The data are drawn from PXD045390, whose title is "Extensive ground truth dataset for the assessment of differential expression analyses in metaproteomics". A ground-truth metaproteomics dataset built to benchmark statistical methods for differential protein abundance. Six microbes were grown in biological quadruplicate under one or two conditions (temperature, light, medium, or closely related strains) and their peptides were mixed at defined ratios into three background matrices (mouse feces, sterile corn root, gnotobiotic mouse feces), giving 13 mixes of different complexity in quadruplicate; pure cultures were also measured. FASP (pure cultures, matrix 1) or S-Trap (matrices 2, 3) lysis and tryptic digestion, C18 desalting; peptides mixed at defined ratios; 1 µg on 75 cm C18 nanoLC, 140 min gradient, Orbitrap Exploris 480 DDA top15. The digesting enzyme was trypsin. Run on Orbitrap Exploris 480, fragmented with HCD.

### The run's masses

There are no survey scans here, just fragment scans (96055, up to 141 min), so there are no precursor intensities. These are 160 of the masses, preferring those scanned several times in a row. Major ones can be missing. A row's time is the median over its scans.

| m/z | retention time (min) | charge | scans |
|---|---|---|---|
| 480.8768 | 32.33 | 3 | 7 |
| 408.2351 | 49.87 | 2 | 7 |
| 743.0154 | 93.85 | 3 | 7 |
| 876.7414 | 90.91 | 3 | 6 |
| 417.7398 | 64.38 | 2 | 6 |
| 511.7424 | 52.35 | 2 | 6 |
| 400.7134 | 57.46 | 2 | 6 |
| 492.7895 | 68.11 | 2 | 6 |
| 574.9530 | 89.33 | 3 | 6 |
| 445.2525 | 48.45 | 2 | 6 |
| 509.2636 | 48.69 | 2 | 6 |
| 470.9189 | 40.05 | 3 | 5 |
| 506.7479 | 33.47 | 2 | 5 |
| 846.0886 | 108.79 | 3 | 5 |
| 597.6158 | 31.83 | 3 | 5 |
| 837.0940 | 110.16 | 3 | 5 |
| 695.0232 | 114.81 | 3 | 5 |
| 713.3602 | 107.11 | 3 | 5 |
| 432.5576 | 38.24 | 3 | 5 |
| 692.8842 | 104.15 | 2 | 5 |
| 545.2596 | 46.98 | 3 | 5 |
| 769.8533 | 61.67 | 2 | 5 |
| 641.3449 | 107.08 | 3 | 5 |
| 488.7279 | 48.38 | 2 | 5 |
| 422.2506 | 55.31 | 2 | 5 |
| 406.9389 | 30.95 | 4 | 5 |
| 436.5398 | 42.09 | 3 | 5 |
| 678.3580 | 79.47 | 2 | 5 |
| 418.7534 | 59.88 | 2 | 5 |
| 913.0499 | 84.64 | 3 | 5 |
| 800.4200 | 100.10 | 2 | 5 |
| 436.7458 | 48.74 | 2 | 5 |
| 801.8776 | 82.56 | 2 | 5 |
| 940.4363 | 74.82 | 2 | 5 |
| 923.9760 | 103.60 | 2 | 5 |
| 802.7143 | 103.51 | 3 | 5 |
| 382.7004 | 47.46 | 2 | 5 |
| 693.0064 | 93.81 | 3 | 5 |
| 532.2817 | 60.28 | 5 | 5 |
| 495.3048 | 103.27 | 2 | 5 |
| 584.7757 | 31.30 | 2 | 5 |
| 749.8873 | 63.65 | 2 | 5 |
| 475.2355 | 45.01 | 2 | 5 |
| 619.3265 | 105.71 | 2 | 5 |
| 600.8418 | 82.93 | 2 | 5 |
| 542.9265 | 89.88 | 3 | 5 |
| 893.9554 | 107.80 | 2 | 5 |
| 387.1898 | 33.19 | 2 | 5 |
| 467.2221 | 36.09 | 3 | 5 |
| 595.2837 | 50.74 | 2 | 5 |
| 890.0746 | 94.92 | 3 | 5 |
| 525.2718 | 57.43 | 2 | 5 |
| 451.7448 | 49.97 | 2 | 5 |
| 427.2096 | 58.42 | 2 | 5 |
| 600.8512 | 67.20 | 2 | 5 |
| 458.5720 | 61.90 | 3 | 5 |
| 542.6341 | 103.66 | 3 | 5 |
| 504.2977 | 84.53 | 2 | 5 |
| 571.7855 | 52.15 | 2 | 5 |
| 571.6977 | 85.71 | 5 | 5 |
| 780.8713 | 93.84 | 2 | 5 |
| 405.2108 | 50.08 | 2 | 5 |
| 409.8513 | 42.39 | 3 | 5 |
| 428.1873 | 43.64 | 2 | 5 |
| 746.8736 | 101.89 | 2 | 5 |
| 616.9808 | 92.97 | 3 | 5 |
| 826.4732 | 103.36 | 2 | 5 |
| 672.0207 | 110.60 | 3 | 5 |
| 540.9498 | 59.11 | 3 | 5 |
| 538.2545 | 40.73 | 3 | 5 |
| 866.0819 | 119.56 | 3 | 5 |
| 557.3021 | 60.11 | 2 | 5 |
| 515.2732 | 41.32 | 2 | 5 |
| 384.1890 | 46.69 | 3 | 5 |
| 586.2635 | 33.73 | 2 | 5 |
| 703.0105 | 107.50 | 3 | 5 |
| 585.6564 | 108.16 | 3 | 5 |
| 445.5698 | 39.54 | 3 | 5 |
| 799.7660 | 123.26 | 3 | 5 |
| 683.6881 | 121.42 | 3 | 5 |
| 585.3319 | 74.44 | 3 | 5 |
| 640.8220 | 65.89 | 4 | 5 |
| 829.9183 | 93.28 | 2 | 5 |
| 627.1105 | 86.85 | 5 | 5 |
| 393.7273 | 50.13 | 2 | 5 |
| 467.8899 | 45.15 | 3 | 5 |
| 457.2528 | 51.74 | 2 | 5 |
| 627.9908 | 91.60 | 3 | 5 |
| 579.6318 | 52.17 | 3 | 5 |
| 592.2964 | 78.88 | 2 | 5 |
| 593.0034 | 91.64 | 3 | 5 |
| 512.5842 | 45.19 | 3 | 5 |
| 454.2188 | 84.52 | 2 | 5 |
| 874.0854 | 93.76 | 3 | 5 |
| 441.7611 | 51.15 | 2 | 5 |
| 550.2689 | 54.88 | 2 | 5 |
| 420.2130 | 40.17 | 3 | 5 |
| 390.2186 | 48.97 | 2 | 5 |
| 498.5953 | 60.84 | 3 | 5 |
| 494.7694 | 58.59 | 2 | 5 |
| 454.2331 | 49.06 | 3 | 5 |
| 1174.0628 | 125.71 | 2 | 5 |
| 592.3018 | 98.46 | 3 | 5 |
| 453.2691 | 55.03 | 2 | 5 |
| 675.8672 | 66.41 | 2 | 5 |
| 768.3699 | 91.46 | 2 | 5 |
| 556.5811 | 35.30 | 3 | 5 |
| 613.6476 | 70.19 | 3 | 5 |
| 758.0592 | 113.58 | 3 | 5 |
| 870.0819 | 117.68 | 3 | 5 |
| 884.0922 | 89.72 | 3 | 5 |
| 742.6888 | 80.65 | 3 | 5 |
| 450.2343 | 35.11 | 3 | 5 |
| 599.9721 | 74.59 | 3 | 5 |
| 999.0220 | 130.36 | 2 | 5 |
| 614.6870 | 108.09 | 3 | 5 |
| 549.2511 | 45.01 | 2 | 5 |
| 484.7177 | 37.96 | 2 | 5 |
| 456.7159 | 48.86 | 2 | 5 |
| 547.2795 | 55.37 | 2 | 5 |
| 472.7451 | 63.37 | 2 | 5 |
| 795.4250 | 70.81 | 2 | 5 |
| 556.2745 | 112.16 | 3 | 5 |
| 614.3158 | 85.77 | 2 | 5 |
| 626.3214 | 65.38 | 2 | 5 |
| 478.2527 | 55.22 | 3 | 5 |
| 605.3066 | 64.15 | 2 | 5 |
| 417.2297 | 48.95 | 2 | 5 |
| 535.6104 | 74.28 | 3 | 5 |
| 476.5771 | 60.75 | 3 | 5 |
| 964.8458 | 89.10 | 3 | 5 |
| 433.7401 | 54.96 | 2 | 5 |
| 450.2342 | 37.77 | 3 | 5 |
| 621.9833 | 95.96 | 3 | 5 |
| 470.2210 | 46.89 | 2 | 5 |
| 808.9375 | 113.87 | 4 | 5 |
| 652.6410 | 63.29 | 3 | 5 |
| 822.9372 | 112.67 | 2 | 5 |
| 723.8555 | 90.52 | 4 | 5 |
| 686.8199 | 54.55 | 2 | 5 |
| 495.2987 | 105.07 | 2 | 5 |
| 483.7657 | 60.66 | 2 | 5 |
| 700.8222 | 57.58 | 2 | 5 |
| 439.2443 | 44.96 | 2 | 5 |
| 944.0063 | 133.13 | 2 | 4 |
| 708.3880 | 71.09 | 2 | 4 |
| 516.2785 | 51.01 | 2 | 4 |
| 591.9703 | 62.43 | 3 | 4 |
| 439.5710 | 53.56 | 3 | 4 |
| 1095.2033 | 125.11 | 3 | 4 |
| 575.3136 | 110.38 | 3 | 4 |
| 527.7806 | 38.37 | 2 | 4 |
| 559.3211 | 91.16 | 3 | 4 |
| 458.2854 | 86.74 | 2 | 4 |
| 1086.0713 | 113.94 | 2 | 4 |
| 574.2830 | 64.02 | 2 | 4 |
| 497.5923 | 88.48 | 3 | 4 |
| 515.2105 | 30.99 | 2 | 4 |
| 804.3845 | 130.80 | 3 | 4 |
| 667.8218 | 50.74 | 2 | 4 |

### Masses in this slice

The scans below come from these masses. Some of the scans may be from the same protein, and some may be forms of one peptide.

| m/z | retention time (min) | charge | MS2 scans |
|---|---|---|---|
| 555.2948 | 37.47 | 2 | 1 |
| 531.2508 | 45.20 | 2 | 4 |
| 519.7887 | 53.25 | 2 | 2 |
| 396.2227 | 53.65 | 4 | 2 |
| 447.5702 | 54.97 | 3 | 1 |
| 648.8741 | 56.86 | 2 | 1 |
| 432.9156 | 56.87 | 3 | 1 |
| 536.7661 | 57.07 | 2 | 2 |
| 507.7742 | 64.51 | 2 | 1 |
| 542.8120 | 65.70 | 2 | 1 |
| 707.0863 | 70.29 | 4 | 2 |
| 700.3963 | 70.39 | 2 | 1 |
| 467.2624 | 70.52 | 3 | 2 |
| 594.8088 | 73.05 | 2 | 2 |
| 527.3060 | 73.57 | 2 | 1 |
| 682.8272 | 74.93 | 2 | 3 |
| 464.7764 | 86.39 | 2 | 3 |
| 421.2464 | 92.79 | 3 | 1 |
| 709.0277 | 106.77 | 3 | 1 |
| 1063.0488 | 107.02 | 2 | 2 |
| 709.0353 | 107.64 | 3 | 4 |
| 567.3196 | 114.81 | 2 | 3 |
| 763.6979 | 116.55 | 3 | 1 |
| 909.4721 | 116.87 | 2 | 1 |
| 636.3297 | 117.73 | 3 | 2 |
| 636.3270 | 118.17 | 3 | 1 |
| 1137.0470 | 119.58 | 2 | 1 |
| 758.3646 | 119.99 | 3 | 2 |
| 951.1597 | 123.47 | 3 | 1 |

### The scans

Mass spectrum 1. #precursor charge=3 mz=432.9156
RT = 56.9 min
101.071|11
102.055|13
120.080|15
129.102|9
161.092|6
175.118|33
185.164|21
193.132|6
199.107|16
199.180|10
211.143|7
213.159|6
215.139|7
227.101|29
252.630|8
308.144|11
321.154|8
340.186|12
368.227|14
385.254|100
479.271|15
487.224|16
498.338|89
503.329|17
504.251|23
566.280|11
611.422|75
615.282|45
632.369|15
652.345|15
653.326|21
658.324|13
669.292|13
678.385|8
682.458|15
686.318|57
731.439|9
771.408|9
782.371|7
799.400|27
Ions assigned: 101.071 imm. Q | 102.055 imm. E | 175.118 y1 | 193.132 y3(2+) | 211.143 int. LP | 308.144 b5(2+) | 368.227 y3-17 | 385.254 y3 | 487.224 b4 | 498.338 y4 | 611.422 y5 | 615.282 b5 | 658.324 a6 | 669.292 b6-17 | 682.458 y6 | 686.318 b6 | 771.408 a7 | 782.371 b7-17 | 799.400 b7
What it could be:
  SRENQAILPLR, 0.99
Probable co-eluting peptide: PELPEVETVKR (3+, m/z 432.91): 227.101 b2 | 340.186 b3 | 503.329 y4 | 566.280 b5 | 632.369 y5 | 731.439 y6

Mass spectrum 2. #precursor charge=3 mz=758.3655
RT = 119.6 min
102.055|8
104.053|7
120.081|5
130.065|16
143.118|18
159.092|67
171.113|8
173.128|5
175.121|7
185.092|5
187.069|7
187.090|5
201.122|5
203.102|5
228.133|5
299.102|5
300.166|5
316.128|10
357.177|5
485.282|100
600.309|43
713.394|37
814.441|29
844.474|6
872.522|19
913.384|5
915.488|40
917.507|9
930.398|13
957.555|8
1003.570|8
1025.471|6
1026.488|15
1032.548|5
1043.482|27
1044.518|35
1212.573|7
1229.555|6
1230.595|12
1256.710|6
Ions assigned: 102.055 imm. E | 104.053 imm. M | 143.118 a2 | 159.092 imm. W | 171.113 b2 | 175.121 y1 | 185.092 int. TT-18 | 203.102 int. TT | 228.133 b3 | 316.128 int. WE | 357.177 b4 | 485.282 y4 | 600.309 y5 | 713.394 y6 | 814.441 y7 | 915.488 y8 | 930.398 b9 | 1025.471 b10-18 | 1043.482 b10 | 1229.555 b11
What it could be:
  GLGEMNAEQLWETTLDPNVR, 0.99

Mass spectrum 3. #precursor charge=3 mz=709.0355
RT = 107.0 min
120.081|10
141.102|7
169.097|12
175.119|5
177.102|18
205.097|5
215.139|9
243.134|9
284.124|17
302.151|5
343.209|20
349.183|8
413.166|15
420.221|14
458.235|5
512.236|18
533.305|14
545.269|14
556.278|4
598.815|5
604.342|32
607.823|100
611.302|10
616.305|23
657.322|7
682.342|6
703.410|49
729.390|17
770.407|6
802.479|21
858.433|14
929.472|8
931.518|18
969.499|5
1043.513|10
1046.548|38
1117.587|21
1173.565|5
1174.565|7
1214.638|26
Ions assigned: 175.119 y1 | 284.124 int. DPA | 343.209 y3 | 458.235 y4 | 545.269 y5 | 616.305 y6 | 657.322 b7 | 729.390 y7 | 770.407 b8 | 858.433 y8 | 929.472 y9 | 969.499 b11 | 1043.513 y10
What it could be:
  SAVEQAAIAGALNAELASDPAR, 0.99
Probable co-eluting peptide: GFPADEVVALASSR (2+, m/z 709.87): 205.097 b2 | 302.151 b3 | 349.183 y3 | 420.221 y4 | 533.305 y5 | 604.342 y6 | 703.410 y7 | 802.479 y8 | 931.518 y9 | 1046.548 y10 | 1117.587 y11 | 1214.638 y12

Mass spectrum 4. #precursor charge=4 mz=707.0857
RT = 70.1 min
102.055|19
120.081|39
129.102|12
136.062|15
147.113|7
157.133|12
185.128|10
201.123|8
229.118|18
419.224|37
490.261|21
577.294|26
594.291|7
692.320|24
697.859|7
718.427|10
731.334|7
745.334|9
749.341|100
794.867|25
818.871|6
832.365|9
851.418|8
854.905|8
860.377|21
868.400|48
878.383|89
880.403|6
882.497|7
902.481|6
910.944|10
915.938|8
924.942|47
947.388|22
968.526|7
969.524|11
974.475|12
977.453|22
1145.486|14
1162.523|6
Ions assigned: 102.055 imm. E | 120.081 imm. F | 129.102 y1-18 | 147.113 y1 | 157.133 a2 | 185.128 b2 | 201.123 y2-17 | 229.118 int. EV | 419.224 y5 | 490.261 y6 | 577.294 y7 | 692.320 y8 | 731.334 y9-18 | 745.334 b13(2+) | 749.341 y9 | 794.867 b14(2+) | 832.365 b7 | 860.377 y10-18 | 868.400 b15(2+) | 878.383 y10 | 915.938 b16-18(2+) | 924.942 b16(2+) | 947.388 b8 | 974.475 b17(2+) | 977.453 y11 | 1145.486 b10
What it could be:
  LADC[Carbamidomethyl]SERDPTKSEVFLVEGDSAGGSAK, 0.99

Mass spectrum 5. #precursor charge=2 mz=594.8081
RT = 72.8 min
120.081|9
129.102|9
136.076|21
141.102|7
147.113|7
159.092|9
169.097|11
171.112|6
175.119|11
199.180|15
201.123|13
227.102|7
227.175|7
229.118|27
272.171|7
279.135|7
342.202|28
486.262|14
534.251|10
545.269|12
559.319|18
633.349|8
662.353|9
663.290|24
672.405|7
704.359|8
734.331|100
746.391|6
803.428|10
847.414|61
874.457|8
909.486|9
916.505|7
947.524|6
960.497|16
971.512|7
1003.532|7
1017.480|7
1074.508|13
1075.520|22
Ions assigned: 175.119 y1 | 199.180 int. II-28 | 201.123 a2 | 227.175 int. II | 229.118 b2 | 342.202 b3 | 534.251 y4 | 663.290 y5 | 734.331 y6 | 847.414 y7 | 960.497 y8 | 1075.520 y9
What it could be:
  LDIIAEETER, 0.99
Probable co-eluting peptide: FAPAVADEITR (2+, m/z 595.31): 704.359 y6 | 803.428 y7 | 874.457 y8 | 971.512 y9

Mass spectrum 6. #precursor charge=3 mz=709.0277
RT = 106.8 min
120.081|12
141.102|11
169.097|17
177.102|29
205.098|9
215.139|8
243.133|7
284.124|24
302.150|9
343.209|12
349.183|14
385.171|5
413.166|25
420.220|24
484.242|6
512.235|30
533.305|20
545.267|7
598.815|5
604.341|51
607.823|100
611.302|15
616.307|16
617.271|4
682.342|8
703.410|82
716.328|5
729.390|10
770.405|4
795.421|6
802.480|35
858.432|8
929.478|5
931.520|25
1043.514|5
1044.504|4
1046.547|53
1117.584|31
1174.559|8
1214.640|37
Same precursor as scan 3 and at about the same time. The peaks in common include that scan's b8, y3, y5, y6, y7, y8, y9 and y10.
Ions assigned: 343.209 y3 | 545.267 y5 | 616.307 y6 | 729.390 y7 | 770.405 b8 | 858.432 y8 | 929.478 y9 | 1043.514 y10
What it could be:
  SAVEQAAIAGALNAELASDPAR, 0.90
Probable co-eluting peptide: GFPADEVVALASSR (2+, m/z 709.87): 205.098 b2 | 302.150 b3 | 349.183 y3 | 420.220 y4 | 533.305 y5 | 604.341 y6 | 703.410 y7 | 716.328 b7 | 802.480 y8 | 931.520 y9 | 1046.547 y10 | 1117.584 y11 | 1214.640 y12

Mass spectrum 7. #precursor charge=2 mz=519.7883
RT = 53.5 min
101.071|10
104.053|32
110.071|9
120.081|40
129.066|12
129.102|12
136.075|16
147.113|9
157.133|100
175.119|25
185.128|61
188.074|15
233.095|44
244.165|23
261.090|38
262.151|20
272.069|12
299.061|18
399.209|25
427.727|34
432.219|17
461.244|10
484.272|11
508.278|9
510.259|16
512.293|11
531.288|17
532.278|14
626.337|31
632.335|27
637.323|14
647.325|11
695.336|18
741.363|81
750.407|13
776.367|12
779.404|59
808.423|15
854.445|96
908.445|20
Ions assigned: 110.071 imm. H | 157.133 a2 | 175.119 y1 | 185.128 b2 | 262.151 y2 | 399.209 y3 | 427.727 y7(2+) | 484.272 y8(2+) | 510.259 b5-17 | 512.293 y4 | 626.337 y5 | 741.363 y6 | 854.445 y7
What it could be:
  ALLDNLHSR, 0.99
Probable co-eluting peptide: MEFTVNNGK (2+, m/z 520.25): 147.113 y1 | 261.090 b2 | 432.219 y4 | 531.288 y5 | 632.335 y6 | 779.404 y7 | 908.445 y8

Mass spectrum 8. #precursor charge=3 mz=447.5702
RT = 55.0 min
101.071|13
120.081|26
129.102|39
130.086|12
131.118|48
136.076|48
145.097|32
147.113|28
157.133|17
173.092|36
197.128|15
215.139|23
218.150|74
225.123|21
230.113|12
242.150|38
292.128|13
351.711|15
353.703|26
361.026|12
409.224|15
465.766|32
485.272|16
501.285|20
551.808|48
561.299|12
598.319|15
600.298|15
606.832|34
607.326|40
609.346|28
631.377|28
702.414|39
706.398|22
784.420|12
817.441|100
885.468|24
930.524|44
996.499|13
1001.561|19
Ions assigned: 101.071 imm. Q | 136.076 imm. Y | 215.139 a2 | 225.123 b2-18 | 353.703 y6(2+) | 609.346 y5 | 706.398 y6
What it could be:
  EIYQTPPSLHR, 0.60

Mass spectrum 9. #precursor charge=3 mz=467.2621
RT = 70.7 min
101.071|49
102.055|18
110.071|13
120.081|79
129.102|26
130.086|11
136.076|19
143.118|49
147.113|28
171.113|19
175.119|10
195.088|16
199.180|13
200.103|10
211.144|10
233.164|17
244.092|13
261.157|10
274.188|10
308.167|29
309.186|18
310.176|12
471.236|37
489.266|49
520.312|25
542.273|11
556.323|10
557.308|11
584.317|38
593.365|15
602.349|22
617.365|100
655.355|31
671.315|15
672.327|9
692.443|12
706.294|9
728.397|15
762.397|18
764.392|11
Ions assigned: 101.071 imm. Q | 110.071 imm. H | 129.102 y1-18 | 130.086 y1-17 | 136.076 imm. Y | 147.113 y1 | 195.088 b2 | 200.103 int. AQ | 211.144 int. PL | 308.167 b3 | 309.186 y5(2+) | 310.176 y2 | 471.236 b4 | 489.266 b9(2+) | 520.312 y4 | 556.323 a5 | 584.317 b5 | 617.365 y5 | 655.355 b6 | 728.397 y6-17
What it could be:
  GHLYIAQPPLYK, 0.99

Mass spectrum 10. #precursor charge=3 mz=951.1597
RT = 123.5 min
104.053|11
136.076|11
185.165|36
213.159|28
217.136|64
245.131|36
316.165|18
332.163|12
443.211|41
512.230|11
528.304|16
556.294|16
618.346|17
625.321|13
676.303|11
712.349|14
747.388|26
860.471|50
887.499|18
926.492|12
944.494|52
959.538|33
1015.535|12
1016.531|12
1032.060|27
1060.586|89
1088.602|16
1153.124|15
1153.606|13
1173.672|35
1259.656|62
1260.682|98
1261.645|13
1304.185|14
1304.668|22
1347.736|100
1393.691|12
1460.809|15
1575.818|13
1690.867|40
Ions assigned: 104.053 imm. M | 217.136 a2 | 245.131 b2 | 332.163 b3 | 676.303 b6 | 944.494 y18-17(2+) | 1032.060 y20(2+) | 1088.602 y21(2+) | 1153.124 y22(2+) | 1260.682 y24(2+) | 1304.185 y25(2+) | 1393.691 y13
What it could be:
  MLSSQEIGTLITALGTGIGKDEFNVEK, 0.60
Probable co-eluting peptide: IVDDLSSLTVLEAAELSK (2+, m/z 952.02): 213.159 b2 | 618.346 y6 | 747.388 y7 | 860.471 y8 | 1173.672 y11 | 1347.736 y13

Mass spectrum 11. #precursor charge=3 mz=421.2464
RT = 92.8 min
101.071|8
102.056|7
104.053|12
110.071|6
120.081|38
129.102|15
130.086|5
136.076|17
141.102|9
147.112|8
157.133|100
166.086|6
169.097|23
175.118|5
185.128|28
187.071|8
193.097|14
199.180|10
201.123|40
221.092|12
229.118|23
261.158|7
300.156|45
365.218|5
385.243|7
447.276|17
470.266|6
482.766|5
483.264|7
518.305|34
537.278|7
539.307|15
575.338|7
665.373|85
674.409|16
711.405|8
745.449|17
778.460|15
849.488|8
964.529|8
Ions assigned: 120.081 imm. F | 129.102 y1-18 | 130.086 y1-17 | 147.112 y1 | 157.133 a2 | 185.128 b2 | 187.071 int. DA | 201.123 int. LD-28 | 229.118 int. LD | 261.158 int. IF | 300.156 int. LDA | 447.276 y4 | 482.766 y9(2+) | 518.305 y5 | 539.307 y10(2+) | 665.373 y6 | 778.460 y7 | 849.488 y8 | 964.529 y9
What it could be:
  ALLDAIFASGRK, 0.99

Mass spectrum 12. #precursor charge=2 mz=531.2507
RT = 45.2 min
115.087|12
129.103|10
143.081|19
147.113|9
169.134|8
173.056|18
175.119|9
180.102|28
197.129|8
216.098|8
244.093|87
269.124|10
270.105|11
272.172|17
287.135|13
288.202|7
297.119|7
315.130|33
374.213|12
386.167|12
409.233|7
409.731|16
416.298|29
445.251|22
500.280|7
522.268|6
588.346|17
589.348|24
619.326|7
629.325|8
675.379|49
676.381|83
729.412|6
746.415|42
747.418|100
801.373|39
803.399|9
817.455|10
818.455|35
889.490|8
Ions assigned: 175.119 y1 | 197.129 b2-64 | 272.172 y2 | 500.280 y4 | 629.325 y5 | 801.373 y7
What it could be:
  LM[Oxidation]GDEVEPR, 0.90

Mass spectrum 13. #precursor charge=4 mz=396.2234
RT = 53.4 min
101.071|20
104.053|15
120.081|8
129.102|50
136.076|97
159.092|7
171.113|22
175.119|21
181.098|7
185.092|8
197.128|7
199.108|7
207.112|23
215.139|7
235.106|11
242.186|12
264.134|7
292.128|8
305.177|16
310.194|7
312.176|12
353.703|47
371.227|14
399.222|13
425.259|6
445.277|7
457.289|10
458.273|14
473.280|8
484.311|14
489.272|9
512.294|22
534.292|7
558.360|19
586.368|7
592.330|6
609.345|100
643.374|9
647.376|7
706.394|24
Ions assigned: 101.071 imm. Q | 136.076 imm. Y | 171.113 int. TP-28 | 175.119 y1 | 181.098 int. TP-18 | 185.092 int. PS | 199.108 int. TP | 242.186 b2 | 264.134 int. YQ-28 | 292.128 int. YQ | 305.177 y5(2+) | 312.176 y2 | 353.703 y6(2+) | 371.227 b3 | 425.259 y3 | 484.311 b4 | 512.294 y4 | 534.292 int. KEIY | 609.345 y5 | 647.376 b5 | 706.394 y6
What it could be:
  LKEIYQTPPSLHR, 0.99

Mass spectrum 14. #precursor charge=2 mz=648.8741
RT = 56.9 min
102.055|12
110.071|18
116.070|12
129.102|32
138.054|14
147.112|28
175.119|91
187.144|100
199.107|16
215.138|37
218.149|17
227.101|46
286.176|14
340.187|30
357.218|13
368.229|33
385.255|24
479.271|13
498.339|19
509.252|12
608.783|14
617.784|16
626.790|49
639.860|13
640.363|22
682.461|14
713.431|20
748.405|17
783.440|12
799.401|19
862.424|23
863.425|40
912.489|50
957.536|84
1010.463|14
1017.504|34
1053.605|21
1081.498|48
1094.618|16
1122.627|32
The same neutral mass as scan 1, at another charge and at about the same time. Shared peaks include scan 1's b7, y1, y3, y4 and y6.
Ions assigned: 102.055 imm. E | 175.119 y1 | 368.229 y3-17 | 385.255 y3 | 498.339 y4 | 639.860 p-18(2+) | 640.363 p-17(2+) | 682.461 y6 | 799.401 b7 | 912.489 b8 | 1053.605 y9 | 1122.627 b10
What it could be:
  SRENQAILPLR, 0.99

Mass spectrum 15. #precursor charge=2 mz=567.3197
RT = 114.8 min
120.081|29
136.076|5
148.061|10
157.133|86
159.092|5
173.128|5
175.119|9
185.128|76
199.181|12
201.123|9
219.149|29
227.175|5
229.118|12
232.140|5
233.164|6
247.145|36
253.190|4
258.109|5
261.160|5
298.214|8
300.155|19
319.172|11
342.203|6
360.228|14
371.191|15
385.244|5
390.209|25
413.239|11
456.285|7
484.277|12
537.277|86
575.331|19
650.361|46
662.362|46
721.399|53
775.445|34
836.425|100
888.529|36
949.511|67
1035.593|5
Compared with scan 11, the neutral mass is about 128.09 Da lighter. Recurring here: scan 11's b2. Moved by the same mass: that scan's y5 to 390.209 (y4 here), y6 to 537.277 (y5 here), y7 to 650.361 (y6 here), y8 to 721.399 (y7 here), y9 to 836.425 (y8 here).
Ions assigned: 120.081 imm. F | 157.133 a2 | 175.119 y1 | 185.128 b2 | 199.181 int. LL-28 | 201.123 int. LD-28 | 227.175 int. LL | 229.118 int. LD | 232.140 y2 | 233.164 int. IF-28 | 261.160 int. IF | 298.214 b3 | 300.155 int. LDA | 319.172 y3 | 342.203 int. LLD | 385.244 a4 | 390.209 y4 | 413.239 b4 | 456.285 a5 | 484.277 b5 | 537.277 y5 | 650.361 y6 | 721.399 y7 | 836.425 y8 | 949.511 y9
What it could be:
  ALLDAIFASGR, 0.99
Probable co-eluting peptide: VFLISPFVGR (2+, m/z 567.84): 247.145 b2 | 360.228 b3 | 575.331 y5 | 662.362 y6 | 775.445 y7 | 888.529 y8 | 1035.593 y9

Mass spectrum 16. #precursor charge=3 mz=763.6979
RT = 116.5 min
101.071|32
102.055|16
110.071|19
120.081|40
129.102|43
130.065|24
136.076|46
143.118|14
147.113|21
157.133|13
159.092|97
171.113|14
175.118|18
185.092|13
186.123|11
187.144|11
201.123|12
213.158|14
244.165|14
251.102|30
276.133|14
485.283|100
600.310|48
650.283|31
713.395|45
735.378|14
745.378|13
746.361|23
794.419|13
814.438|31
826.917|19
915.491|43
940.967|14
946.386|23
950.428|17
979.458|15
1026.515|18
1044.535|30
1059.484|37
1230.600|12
Against scan 2, the neutral mass is about 16.00 Da heavier. Recurring here: scan 2's b2, y1, y4, y5, y6, y7 and y8. Shifted by that mass: that scan's b9 to 946.386, b10 to 1059.484.
Ions assigned: 101.071 imm. Q | 102.055 imm. E | 143.118 a2 | 159.092 imm. W | 171.113 b2 | 175.118 y1 | 485.283 y4 | 600.310 y5 | 713.395 y6 | 814.438 y7 | 915.491 y8 | 946.386 b9 | 1026.515 y9-18 | 1044.535 y9 | 1059.484 b10 | 1230.600 y10
What it could be:
  GLGEM[Oxidation]NAEQLWETTLDPNVR, 0.99

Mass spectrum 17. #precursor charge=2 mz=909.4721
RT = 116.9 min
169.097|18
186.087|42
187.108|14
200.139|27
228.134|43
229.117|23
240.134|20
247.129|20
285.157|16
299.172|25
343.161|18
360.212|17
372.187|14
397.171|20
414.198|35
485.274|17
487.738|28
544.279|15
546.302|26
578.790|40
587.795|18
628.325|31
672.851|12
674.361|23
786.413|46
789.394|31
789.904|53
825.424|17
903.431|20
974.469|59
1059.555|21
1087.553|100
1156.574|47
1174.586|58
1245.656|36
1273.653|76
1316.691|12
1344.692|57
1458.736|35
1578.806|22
Ions assigned: 169.097 int. SV-18 | 186.087 int. NA | 187.108 int. SV | 200.139 int. NL-28 | 228.134 int. NL | 229.117 y2-18 | 247.129 y2 | 285.157 int. VAN | 299.172 int. NAL | 343.161 int. NLD | 360.212 y3 | 372.187 int. SVAN | 414.198 int. DNAL | 487.738 b8(2+) | 544.279 b9(2+) | 546.302 b4 | 578.790 b10-18(2+) | 587.795 b10(2+) | 628.325 b11-18(2+) | 672.851 b12(2+) | 674.361 b5 | 786.413 b14(2+) | 789.394 b6 | 903.431 b7 | 974.469 b8 | 1059.555 a9 | 1087.553 b9 | 1156.574 b10-18 | 1174.586 b10 | 1245.656 a11 | 1273.653 b11 | 1316.691 a12 | 1344.692 b12 | 1458.736 b13
What it could be:
  REFIQDNALSVANLDI, 0.99

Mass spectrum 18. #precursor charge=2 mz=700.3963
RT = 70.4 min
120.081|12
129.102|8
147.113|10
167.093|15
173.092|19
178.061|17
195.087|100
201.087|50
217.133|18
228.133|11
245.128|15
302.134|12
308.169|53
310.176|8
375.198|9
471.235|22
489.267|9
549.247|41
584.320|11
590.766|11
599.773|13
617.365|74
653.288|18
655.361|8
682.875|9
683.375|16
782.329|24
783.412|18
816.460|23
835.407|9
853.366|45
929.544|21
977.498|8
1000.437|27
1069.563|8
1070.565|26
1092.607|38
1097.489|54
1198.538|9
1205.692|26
Same neutral mass as scan 9, at another charge and at about the same time. Recurring here: scan 9's b3, b4, b5, b6, b9(2+), y1, y2 and y5.
Ions assigned: 129.102 y1-18 | 147.113 y1 | 167.093 a2 | 195.087 b2 | 308.169 b3 | 310.176 y2 | 471.235 b4 | 489.267 b9(2+) | 584.320 b5 | 617.365 y5 | 655.361 b6 | 783.412 b7 | 816.460 y7 | 929.544 y8 | 1092.607 y9 | 1205.692 y10
What it could be:
  GHLYIAQPPLYK, 0.90
Probable co-eluting peptide: AETPFAEYDAER (2+, m/z 699.81): 201.087 b2 | 302.134 b3 | 375.198 y3 | 653.288 y5 | 782.329 y6 | 853.366 y7 | 1000.437 y8 | 1097.489 y9 | 1198.538 y10

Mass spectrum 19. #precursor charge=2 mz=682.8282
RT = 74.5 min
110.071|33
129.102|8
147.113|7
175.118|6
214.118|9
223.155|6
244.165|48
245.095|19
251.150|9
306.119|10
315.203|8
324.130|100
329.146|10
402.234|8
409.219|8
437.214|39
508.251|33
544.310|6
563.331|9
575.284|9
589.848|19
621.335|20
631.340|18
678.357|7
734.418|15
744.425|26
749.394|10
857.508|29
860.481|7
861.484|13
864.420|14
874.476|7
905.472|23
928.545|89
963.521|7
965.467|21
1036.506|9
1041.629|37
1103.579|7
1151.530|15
Ions assigned: 175.118 y1 | 214.118 b2 | 329.146 b3 | 563.331 y5 | 678.357 y6 | 749.394 y7 | 864.420 y8 | 965.467 y9 | 1036.506 y10 | 1151.530 y11
What it could be:
  VNDATDADGLFAR, 0.90
Probable co-eluting peptide: DAHIALLSAASAPK (2+, m/z 682.88): 147.113 y1 | 244.165 y2 | 315.203 y3 | 324.130 b3 | 402.234 y4 | 437.214 b4 | 508.251 b5 | 544.310 y6 | 621.335 b6 | 631.340 y7 | 734.418 b7 | 744.425 y8 | 857.508 y9 | 928.545 y10 | 963.521 b10 | 1041.629 y11

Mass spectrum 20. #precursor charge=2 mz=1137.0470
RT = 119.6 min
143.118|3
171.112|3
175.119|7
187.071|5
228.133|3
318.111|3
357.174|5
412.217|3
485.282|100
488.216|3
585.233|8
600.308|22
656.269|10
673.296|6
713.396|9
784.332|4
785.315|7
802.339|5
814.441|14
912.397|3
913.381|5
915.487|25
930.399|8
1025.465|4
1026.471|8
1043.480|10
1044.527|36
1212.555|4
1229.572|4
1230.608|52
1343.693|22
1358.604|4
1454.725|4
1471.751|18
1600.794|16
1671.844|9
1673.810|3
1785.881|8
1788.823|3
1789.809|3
Same neutral mass as scan 2, at another charge and at about the same time. Recurring here: that scan's b9, b10, y1, y4, y5, y6, y7 and y8.
Ions assigned: 143.118 a2 | 171.112 b2 | 175.119 y1 | 187.071 int. GE | 228.133 b3 | 318.111 int. GEM | 357.174 b4 | 485.282 y4 | 488.216 b5 | 585.233 b6-17 | 600.308 y5 | 656.269 b7-17 | 673.296 b7 | 713.396 y6 | 784.332 b8-18 | 785.315 b8-17 | 802.339 b8 | 814.441 y7 | 915.487 y8 | 930.399 b9 | 1025.465 b10-18 | 1043.480 b10 | 1044.527 y9 | 1230.608 y10 | 1343.693 y11 | 1358.604 b12 | 1454.725 y12-17 | 1471.751 y12 | 1600.794 y13 | 1671.844 y14 | 1785.881 y15 | 1788.823 b16
What it could be:
  GLGEMNAEQLWETTLDPNVR, 0.99

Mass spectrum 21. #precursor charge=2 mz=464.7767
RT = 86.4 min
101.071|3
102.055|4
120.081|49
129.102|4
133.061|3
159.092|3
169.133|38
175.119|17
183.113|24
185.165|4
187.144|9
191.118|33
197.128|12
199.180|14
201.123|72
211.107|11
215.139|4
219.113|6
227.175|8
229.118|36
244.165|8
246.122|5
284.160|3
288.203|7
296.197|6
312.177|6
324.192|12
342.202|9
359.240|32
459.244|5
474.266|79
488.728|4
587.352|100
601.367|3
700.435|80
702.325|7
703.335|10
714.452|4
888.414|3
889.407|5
Ions assigned: 102.055 a1 | 175.119 y1 | 199.180 int. IL-28 | 201.123 a2 | 211.107 b2-18 | 227.175 int. IL | 229.118 b2 | 288.203 y2 | 324.192 b3-18 | 342.202 b3 | 359.240 y3 | 474.266 y4 | 587.352 y5 | 700.435 y6
What it could be:
  EVILDALR, 0.99

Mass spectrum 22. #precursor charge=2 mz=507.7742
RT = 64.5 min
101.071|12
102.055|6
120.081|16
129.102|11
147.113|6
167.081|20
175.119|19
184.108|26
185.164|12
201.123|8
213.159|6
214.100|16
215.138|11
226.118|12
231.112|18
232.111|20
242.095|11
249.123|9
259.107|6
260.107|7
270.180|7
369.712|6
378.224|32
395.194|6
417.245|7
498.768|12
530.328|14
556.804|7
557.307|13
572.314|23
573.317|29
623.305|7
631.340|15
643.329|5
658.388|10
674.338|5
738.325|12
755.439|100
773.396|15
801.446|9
Ions assigned: 101.071 a1 | 102.055 imm. E | 175.119 y1 | 226.118 int. PQ | 232.111 a2 | 242.095 b2-18 | 260.107 b2 | 369.712 y6-17(2+) | 378.224 y6(2+) | 417.245 y3 | 498.768 p-18(2+) | 530.328 y4 | 658.388 y5 | 755.439 y6
What it could be:
  QMPQLIER, 0.99

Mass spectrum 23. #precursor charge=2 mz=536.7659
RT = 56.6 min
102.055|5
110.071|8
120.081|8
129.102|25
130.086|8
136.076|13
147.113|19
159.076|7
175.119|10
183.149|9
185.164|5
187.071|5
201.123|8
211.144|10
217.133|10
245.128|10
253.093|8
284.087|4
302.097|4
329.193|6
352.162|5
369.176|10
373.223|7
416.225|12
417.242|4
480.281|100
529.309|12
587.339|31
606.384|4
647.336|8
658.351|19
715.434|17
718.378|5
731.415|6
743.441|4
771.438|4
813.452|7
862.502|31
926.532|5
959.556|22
Ions assigned: 102.055 a1 | 159.076 a2 | 175.119 y1 | 187.071 b2 | 284.087 b3-18 | 302.097 b3 | 329.193 y3 | 416.225 y4 | 529.309 y5 | 658.351 y6 | 771.438 y7
What it could be:
  EGDIEISGPR, 0.50
  EGDLEISGPR, 0.50
Probable co-eluting peptide: IPFKPETLK (2+, m/z 536.82): 147.113 y1 | 211.144 b2 | 587.339 y5 | 715.434 y6 | 813.452 b7 | 862.502 y7 | 926.532 b8 | 959.556 y8

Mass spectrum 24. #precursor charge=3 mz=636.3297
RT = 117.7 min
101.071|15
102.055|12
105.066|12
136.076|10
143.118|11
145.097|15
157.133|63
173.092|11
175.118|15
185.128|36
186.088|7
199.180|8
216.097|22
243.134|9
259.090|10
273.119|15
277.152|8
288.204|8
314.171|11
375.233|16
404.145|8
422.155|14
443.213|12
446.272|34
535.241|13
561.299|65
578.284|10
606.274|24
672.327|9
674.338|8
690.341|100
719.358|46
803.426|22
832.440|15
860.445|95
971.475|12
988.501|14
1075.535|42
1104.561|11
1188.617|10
Ions assigned: 101.071 imm. Q | 102.055 imm. E | 136.076 imm. Y | 157.133 a2 | 175.118 y1 | 185.128 b2 | 186.088 int. QG | 216.097 int. SQ | 243.134 int. LE | 259.090 int. EE | 273.119 int. SQG | 277.152 int. YL | 288.204 y2 | 314.171 b3 | 375.233 y3 | 404.145 int. EEY-18 | 422.155 int. EEY | 443.213 b4 | 446.272 y4 | 535.241 int. LEEY | 561.299 y5 | 578.284 a5 | 606.274 b5 | 672.327 y6-18 | 690.341 y6 | 719.358 b6 | 803.426 y7 | 832.440 b7 | 860.445 y8 | 971.475 y9-17 | 988.501 y9 | 1075.535 y10 | 1104.561 b10 | 1188.617 y11
What it could be:
  ALEEYLISQGLEDASLR, 0.99

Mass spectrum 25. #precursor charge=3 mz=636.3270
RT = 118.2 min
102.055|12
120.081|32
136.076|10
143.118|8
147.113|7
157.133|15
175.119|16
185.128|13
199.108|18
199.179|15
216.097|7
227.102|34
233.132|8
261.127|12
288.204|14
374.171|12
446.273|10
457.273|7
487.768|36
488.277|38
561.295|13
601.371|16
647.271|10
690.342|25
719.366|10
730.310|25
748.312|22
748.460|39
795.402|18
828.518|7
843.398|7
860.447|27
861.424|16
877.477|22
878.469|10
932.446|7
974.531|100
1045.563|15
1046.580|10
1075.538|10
Same precursor as scan 24 and at about the same time. Recurring here: scan 24's b6, y1, y2, y4, y5, y6, y8 and y10.
Ions assigned: 102.055 imm. E | 136.076 imm. Y | 157.133 a2 | 175.119 y1 | 185.128 b2 | 288.204 y2 | 446.273 y4 | 561.295 y5 | 690.342 y6 | 719.366 b6 | 860.447 y8 | 1075.538 y10
What it could be:
  ALEEYLISQGLEDASLR, 0.99
Probable co-eluting peptide: M[Oxidation]LAEGETLAPEFLAEIR (3+, m/z 635.99): 261.127 b2 | 601.371 y5 | 647.271 b6 | 877.477 y7 | 974.531 y8 | 1045.563 y9

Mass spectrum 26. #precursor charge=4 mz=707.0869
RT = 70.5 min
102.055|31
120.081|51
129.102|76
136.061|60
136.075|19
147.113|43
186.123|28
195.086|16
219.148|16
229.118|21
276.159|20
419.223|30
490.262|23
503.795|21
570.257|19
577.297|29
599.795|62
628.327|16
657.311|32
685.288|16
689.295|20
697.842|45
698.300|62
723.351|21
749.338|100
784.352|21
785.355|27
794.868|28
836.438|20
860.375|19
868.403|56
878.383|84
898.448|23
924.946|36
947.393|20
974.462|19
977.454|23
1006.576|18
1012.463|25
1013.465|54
Same precursor as scan 4 and at about the same time. Recurring here: that scan's b17(2+), y1, y5, y6, y7, y9, y10 and y11.
Ions assigned: 102.055 imm. E | 120.081 imm. F | 129.102 y1-18 | 147.113 y1 | 229.118 int. EV | 419.223 y5 | 490.262 y6 | 577.297 y7 | 749.338 y9 | 794.868 b14(2+) | 860.375 y10-18 | 868.403 b15(2+) | 878.383 y10 | 924.946 b16(2+) | 947.393 b8 | 974.462 b17(2+) | 977.454 y11
What it could be:
  LADC[Carbamidomethyl]SERDPTKSEVFLVEGDSAGGSAK, 0.90
Probable co-eluting peptide: VDGKDIVDMYEK (2+, m/z 706.34): 570.257 y4 | 628.327 b6 | 685.288 y5 | 784.352 y6 | 1012.463 y8

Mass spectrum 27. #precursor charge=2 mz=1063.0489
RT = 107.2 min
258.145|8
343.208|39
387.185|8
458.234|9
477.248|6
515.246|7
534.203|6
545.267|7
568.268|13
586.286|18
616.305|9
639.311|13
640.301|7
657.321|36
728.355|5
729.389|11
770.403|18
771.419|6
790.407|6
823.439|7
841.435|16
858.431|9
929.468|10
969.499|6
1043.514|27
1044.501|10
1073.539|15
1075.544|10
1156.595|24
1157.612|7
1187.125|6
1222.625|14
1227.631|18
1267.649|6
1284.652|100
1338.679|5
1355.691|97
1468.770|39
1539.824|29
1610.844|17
The same neutral mass as scan 3, at another charge and at about the same time. The peaks in common include that scan's y3, y4, y5, y6, y7, y8, y9 and y10.
Ions assigned: 258.145 b3 | 343.208 y3 | 387.185 b4 | 458.234 y4 | 515.246 b5 | 545.267 y5 | 568.268 b6-18 | 586.286 b6 | 616.305 y6 | 639.311 b7-18 | 657.321 b7 | 729.389 y7 | 770.403 b8 | 841.435 b9 | 858.431 y8 | 929.468 y9 | 969.499 b11 | 1043.514 y10 | 1156.595 y11 | 1227.631 y12 | 1284.652 y13 | 1355.691 y14 | 1468.770 y15 | 1539.824 y16 | 1610.844 y17
What it could be:
  SAVEQAAIAGALNAELASDPAR, 0.99

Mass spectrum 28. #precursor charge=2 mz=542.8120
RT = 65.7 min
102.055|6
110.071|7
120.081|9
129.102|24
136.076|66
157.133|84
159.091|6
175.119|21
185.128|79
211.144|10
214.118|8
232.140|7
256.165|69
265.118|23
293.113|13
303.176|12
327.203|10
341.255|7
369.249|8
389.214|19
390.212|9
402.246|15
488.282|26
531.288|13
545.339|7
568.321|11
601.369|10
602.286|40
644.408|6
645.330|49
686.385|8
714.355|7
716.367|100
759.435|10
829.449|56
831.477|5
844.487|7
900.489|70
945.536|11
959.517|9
Ions assigned: 102.055 imm. E | 157.133 a2 | 175.119 y1 | 185.128 b2 | 232.140 y2 | 256.165 b3 | 303.176 y3 | 341.255 a4 | 369.249 b4 | 402.246 y4 | 531.288 y5 | 645.330 y6 | 716.367 y7 | 829.449 y8 | 900.489 y9
What it could be:
  ALALANEVAGR, 0.99
Probable co-eluting peptide: RIPNSITEAVLEKR (3+, m/z 542.65): 545.339 y4 | 568.321 b5 | 644.408 y5 | 844.487 y7 | 945.536 y8

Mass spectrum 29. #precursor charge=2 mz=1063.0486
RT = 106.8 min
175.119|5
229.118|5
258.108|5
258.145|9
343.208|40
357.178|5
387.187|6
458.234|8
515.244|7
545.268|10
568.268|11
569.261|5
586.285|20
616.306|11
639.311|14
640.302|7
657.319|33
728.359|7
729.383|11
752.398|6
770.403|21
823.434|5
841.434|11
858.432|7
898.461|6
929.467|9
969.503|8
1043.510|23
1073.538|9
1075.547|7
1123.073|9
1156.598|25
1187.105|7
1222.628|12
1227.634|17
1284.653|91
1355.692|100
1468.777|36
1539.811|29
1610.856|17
Same precursor as scan 27 and at about the same time. The peaks in common include that scan's y10, y11, y12, y13, y14, y15, y16 and y17.
Ions assigned: 175.119 y1 | 229.118 int. VE | 258.108 int. EQ | 258.145 b3 | 343.208 y3 | 357.178 int. VEQ | 387.187 b4 | 458.234 y4 | 515.244 b5 | 545.268 y5 | 568.268 b6-18 | 569.261 b6-17 | 586.285 b6 | 616.306 y6 | 639.311 b7-18 | 657.319 b7 | 729.383 y7 | 752.398 b8-18 | 770.403 b8 | 823.434 b9-18 | 841.434 b9 | 858.432 y8 | 898.461 b10 | 929.467 y9 | 969.503 b11 | 1043.510 y10 | 1156.598 y11 | 1227.634 y12 | 1284.653 y13 | 1355.692 y14 | 1468.777 y15 | 1539.811 y16 | 1610.856 y17
What it could be:
  SAVEQAAIAGALNAELASDPAR, 0.99

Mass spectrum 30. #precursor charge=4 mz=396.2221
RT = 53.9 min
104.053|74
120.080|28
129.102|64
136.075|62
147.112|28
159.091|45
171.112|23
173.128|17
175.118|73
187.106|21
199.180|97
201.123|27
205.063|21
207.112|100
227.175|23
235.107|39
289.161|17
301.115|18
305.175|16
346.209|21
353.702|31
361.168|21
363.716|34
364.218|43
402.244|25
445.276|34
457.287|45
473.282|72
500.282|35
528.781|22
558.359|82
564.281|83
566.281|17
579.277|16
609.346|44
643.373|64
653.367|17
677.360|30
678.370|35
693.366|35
The same precursor as scan 13 and at about the same time. The peaks in common include scan 13's y1, y5, y5(2+) and y6(2+).
Ions assigned: 136.075 imm. Y | 175.118 y1 | 305.175 y5(2+) | 353.702 y6(2+) | 609.346 y5
What it could be:
  LKEIYQTPPSLHR, 0.90

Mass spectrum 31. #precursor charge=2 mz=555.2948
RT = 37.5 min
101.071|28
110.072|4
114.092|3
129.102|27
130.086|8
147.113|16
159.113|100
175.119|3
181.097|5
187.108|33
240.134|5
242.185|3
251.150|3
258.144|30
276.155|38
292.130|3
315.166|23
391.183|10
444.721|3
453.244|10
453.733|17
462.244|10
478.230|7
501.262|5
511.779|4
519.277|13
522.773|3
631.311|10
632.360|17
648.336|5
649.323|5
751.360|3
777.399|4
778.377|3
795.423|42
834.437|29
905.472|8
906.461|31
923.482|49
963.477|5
Ions assigned: 101.071 imm. Q | 129.102 y1-18 | 130.086 y1-17 | 147.113 y1 | 159.113 a2 | 187.108 b2 | 242.185 int. LK | 258.144 y2-18 | 276.155 y2 | 292.130 int. QY | 315.166 b3 | 391.183 y3 | 453.244 y7-18(2+) | 453.733 y7-17(2+) | 462.244 y7(2+) | 478.230 b4 | 501.262 y4-18 | 511.779 y8(2+) | 519.277 y4 | 632.360 y5 | 795.423 y6 | 834.437 b7 | 905.472 y7-18 | 906.461 y7-17 | 923.482 y7 | 963.477 b8
What it could be:
  SVQYLKDEK, 0.99

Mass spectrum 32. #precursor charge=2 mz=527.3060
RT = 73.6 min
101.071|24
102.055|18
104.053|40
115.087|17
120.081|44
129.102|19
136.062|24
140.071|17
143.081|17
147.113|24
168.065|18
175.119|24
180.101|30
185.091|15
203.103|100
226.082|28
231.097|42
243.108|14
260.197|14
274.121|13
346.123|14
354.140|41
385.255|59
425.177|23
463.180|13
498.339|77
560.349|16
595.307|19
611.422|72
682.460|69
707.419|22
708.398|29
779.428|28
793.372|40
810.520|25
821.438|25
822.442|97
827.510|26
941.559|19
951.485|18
Against scan 1, this peptide measures about 243.13 Da lighter. Shared peaks include that scan's y1, y3, y4, y5 and y6.
Ions assigned: 101.071 imm. Q | 102.055 a1 | 175.119 y1 | 226.082 b2-18 | 354.140 b3-18 | 385.255 y3 | 425.177 b4-18 | 498.339 y4 | 611.422 y5 | 682.460 y6 | 810.520 y7
What it could be:
  ENQAILPLR, 0.99

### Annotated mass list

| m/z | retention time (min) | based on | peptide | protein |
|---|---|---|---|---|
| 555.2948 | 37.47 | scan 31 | SVQYLKDEK | gyrB1 |
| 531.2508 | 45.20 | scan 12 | LM[Oxidation]GDEVEPR | gyrB1 |
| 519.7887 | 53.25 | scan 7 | ALLDNLHSR | gyrB1 |
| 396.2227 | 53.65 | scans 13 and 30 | LKEIYQTPPSLHR | gyrB1 |
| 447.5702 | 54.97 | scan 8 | EIYQTPPSLHR (uncertain) | gyrB1, if the peptide is right |
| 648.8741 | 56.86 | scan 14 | SRENQAILPLR | gyrB1 |
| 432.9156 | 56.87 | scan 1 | SRENQAILPLR | gyrB1 |
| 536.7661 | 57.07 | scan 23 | EGDIEISGPR (I or L uncertain) | gyrB1 |
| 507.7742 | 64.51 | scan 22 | QMPQLIER | gyrB1 |
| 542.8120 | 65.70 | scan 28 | ALALANEVAGR | gyrB1 |
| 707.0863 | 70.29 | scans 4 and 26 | LADC[Carbamidomethyl]SERDPTKSEVFLVEGDSAGGSAK | gyrB1 |
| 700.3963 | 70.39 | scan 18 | GHLYIAQPPLYK | gyrB1 |
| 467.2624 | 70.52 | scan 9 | GHLYIAQPPLYK | gyrB1 |
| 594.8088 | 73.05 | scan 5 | LDIIAEETER | gyrB1 |
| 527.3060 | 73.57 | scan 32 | ENQAILPLR | gyrB1 |
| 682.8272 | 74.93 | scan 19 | VNDATDADGLFAR | gyrB1 |
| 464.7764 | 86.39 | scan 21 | EVILDALR | gyrB1 |
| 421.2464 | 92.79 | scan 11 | ALLDAIFASGRK | gyrB1 |
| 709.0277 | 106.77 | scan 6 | SAVEQAAIAGALNAELASDPAR | gyrB1 |
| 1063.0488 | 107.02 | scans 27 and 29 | SAVEQAAIAGALNAELASDPAR | gyrB1 |
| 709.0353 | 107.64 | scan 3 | SAVEQAAIAGALNAELASDPAR | gyrB1 |
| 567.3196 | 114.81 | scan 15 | ALLDAIFASGR | gyrB1 |
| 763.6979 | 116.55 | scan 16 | GLGEM[Oxidation]NAEQLWETTLDPNVR | gyrB1 |
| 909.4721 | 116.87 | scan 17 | REFIQDNALSVANLDI | gyrB1 |
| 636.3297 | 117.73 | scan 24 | ALEEYLISQGLEDASLR | gyrB1 |
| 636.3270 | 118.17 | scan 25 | ALEEYLISQGLEDASLR | gyrB1 |
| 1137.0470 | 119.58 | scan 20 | GLGEMNAEQLWETTLDPNVR | gyrB1 |
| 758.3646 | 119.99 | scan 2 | GLGEMNAEQLWETTLDPNVR | gyrB1 |
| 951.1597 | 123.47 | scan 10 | MLSSQEIGTLITALGTGIGKDEFNVEK (uncertain) | gyrB1, if the peptide is right |

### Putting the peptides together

- Scans 1, 2, 3, 4, 5, 6, 7, 9, 11, 12, 13, 14, 15, 16, 17, 18, 19, 20, 21, 22, 23, 24, 25, 26, 27, 28, 29, 30, 31 and 32: 20 peptides of DNA gyrase subunit B (gyrB1, Q1MNE5, Rhizobium johnstonii). These scans cover residues 419-445, 449-459, 529-548, 554-579, 593-600, 603-611, 615-657, 704-716, 718-739, 748-767 and 774-811 of its 811 residues. Scans 8 and 10 may belong here too.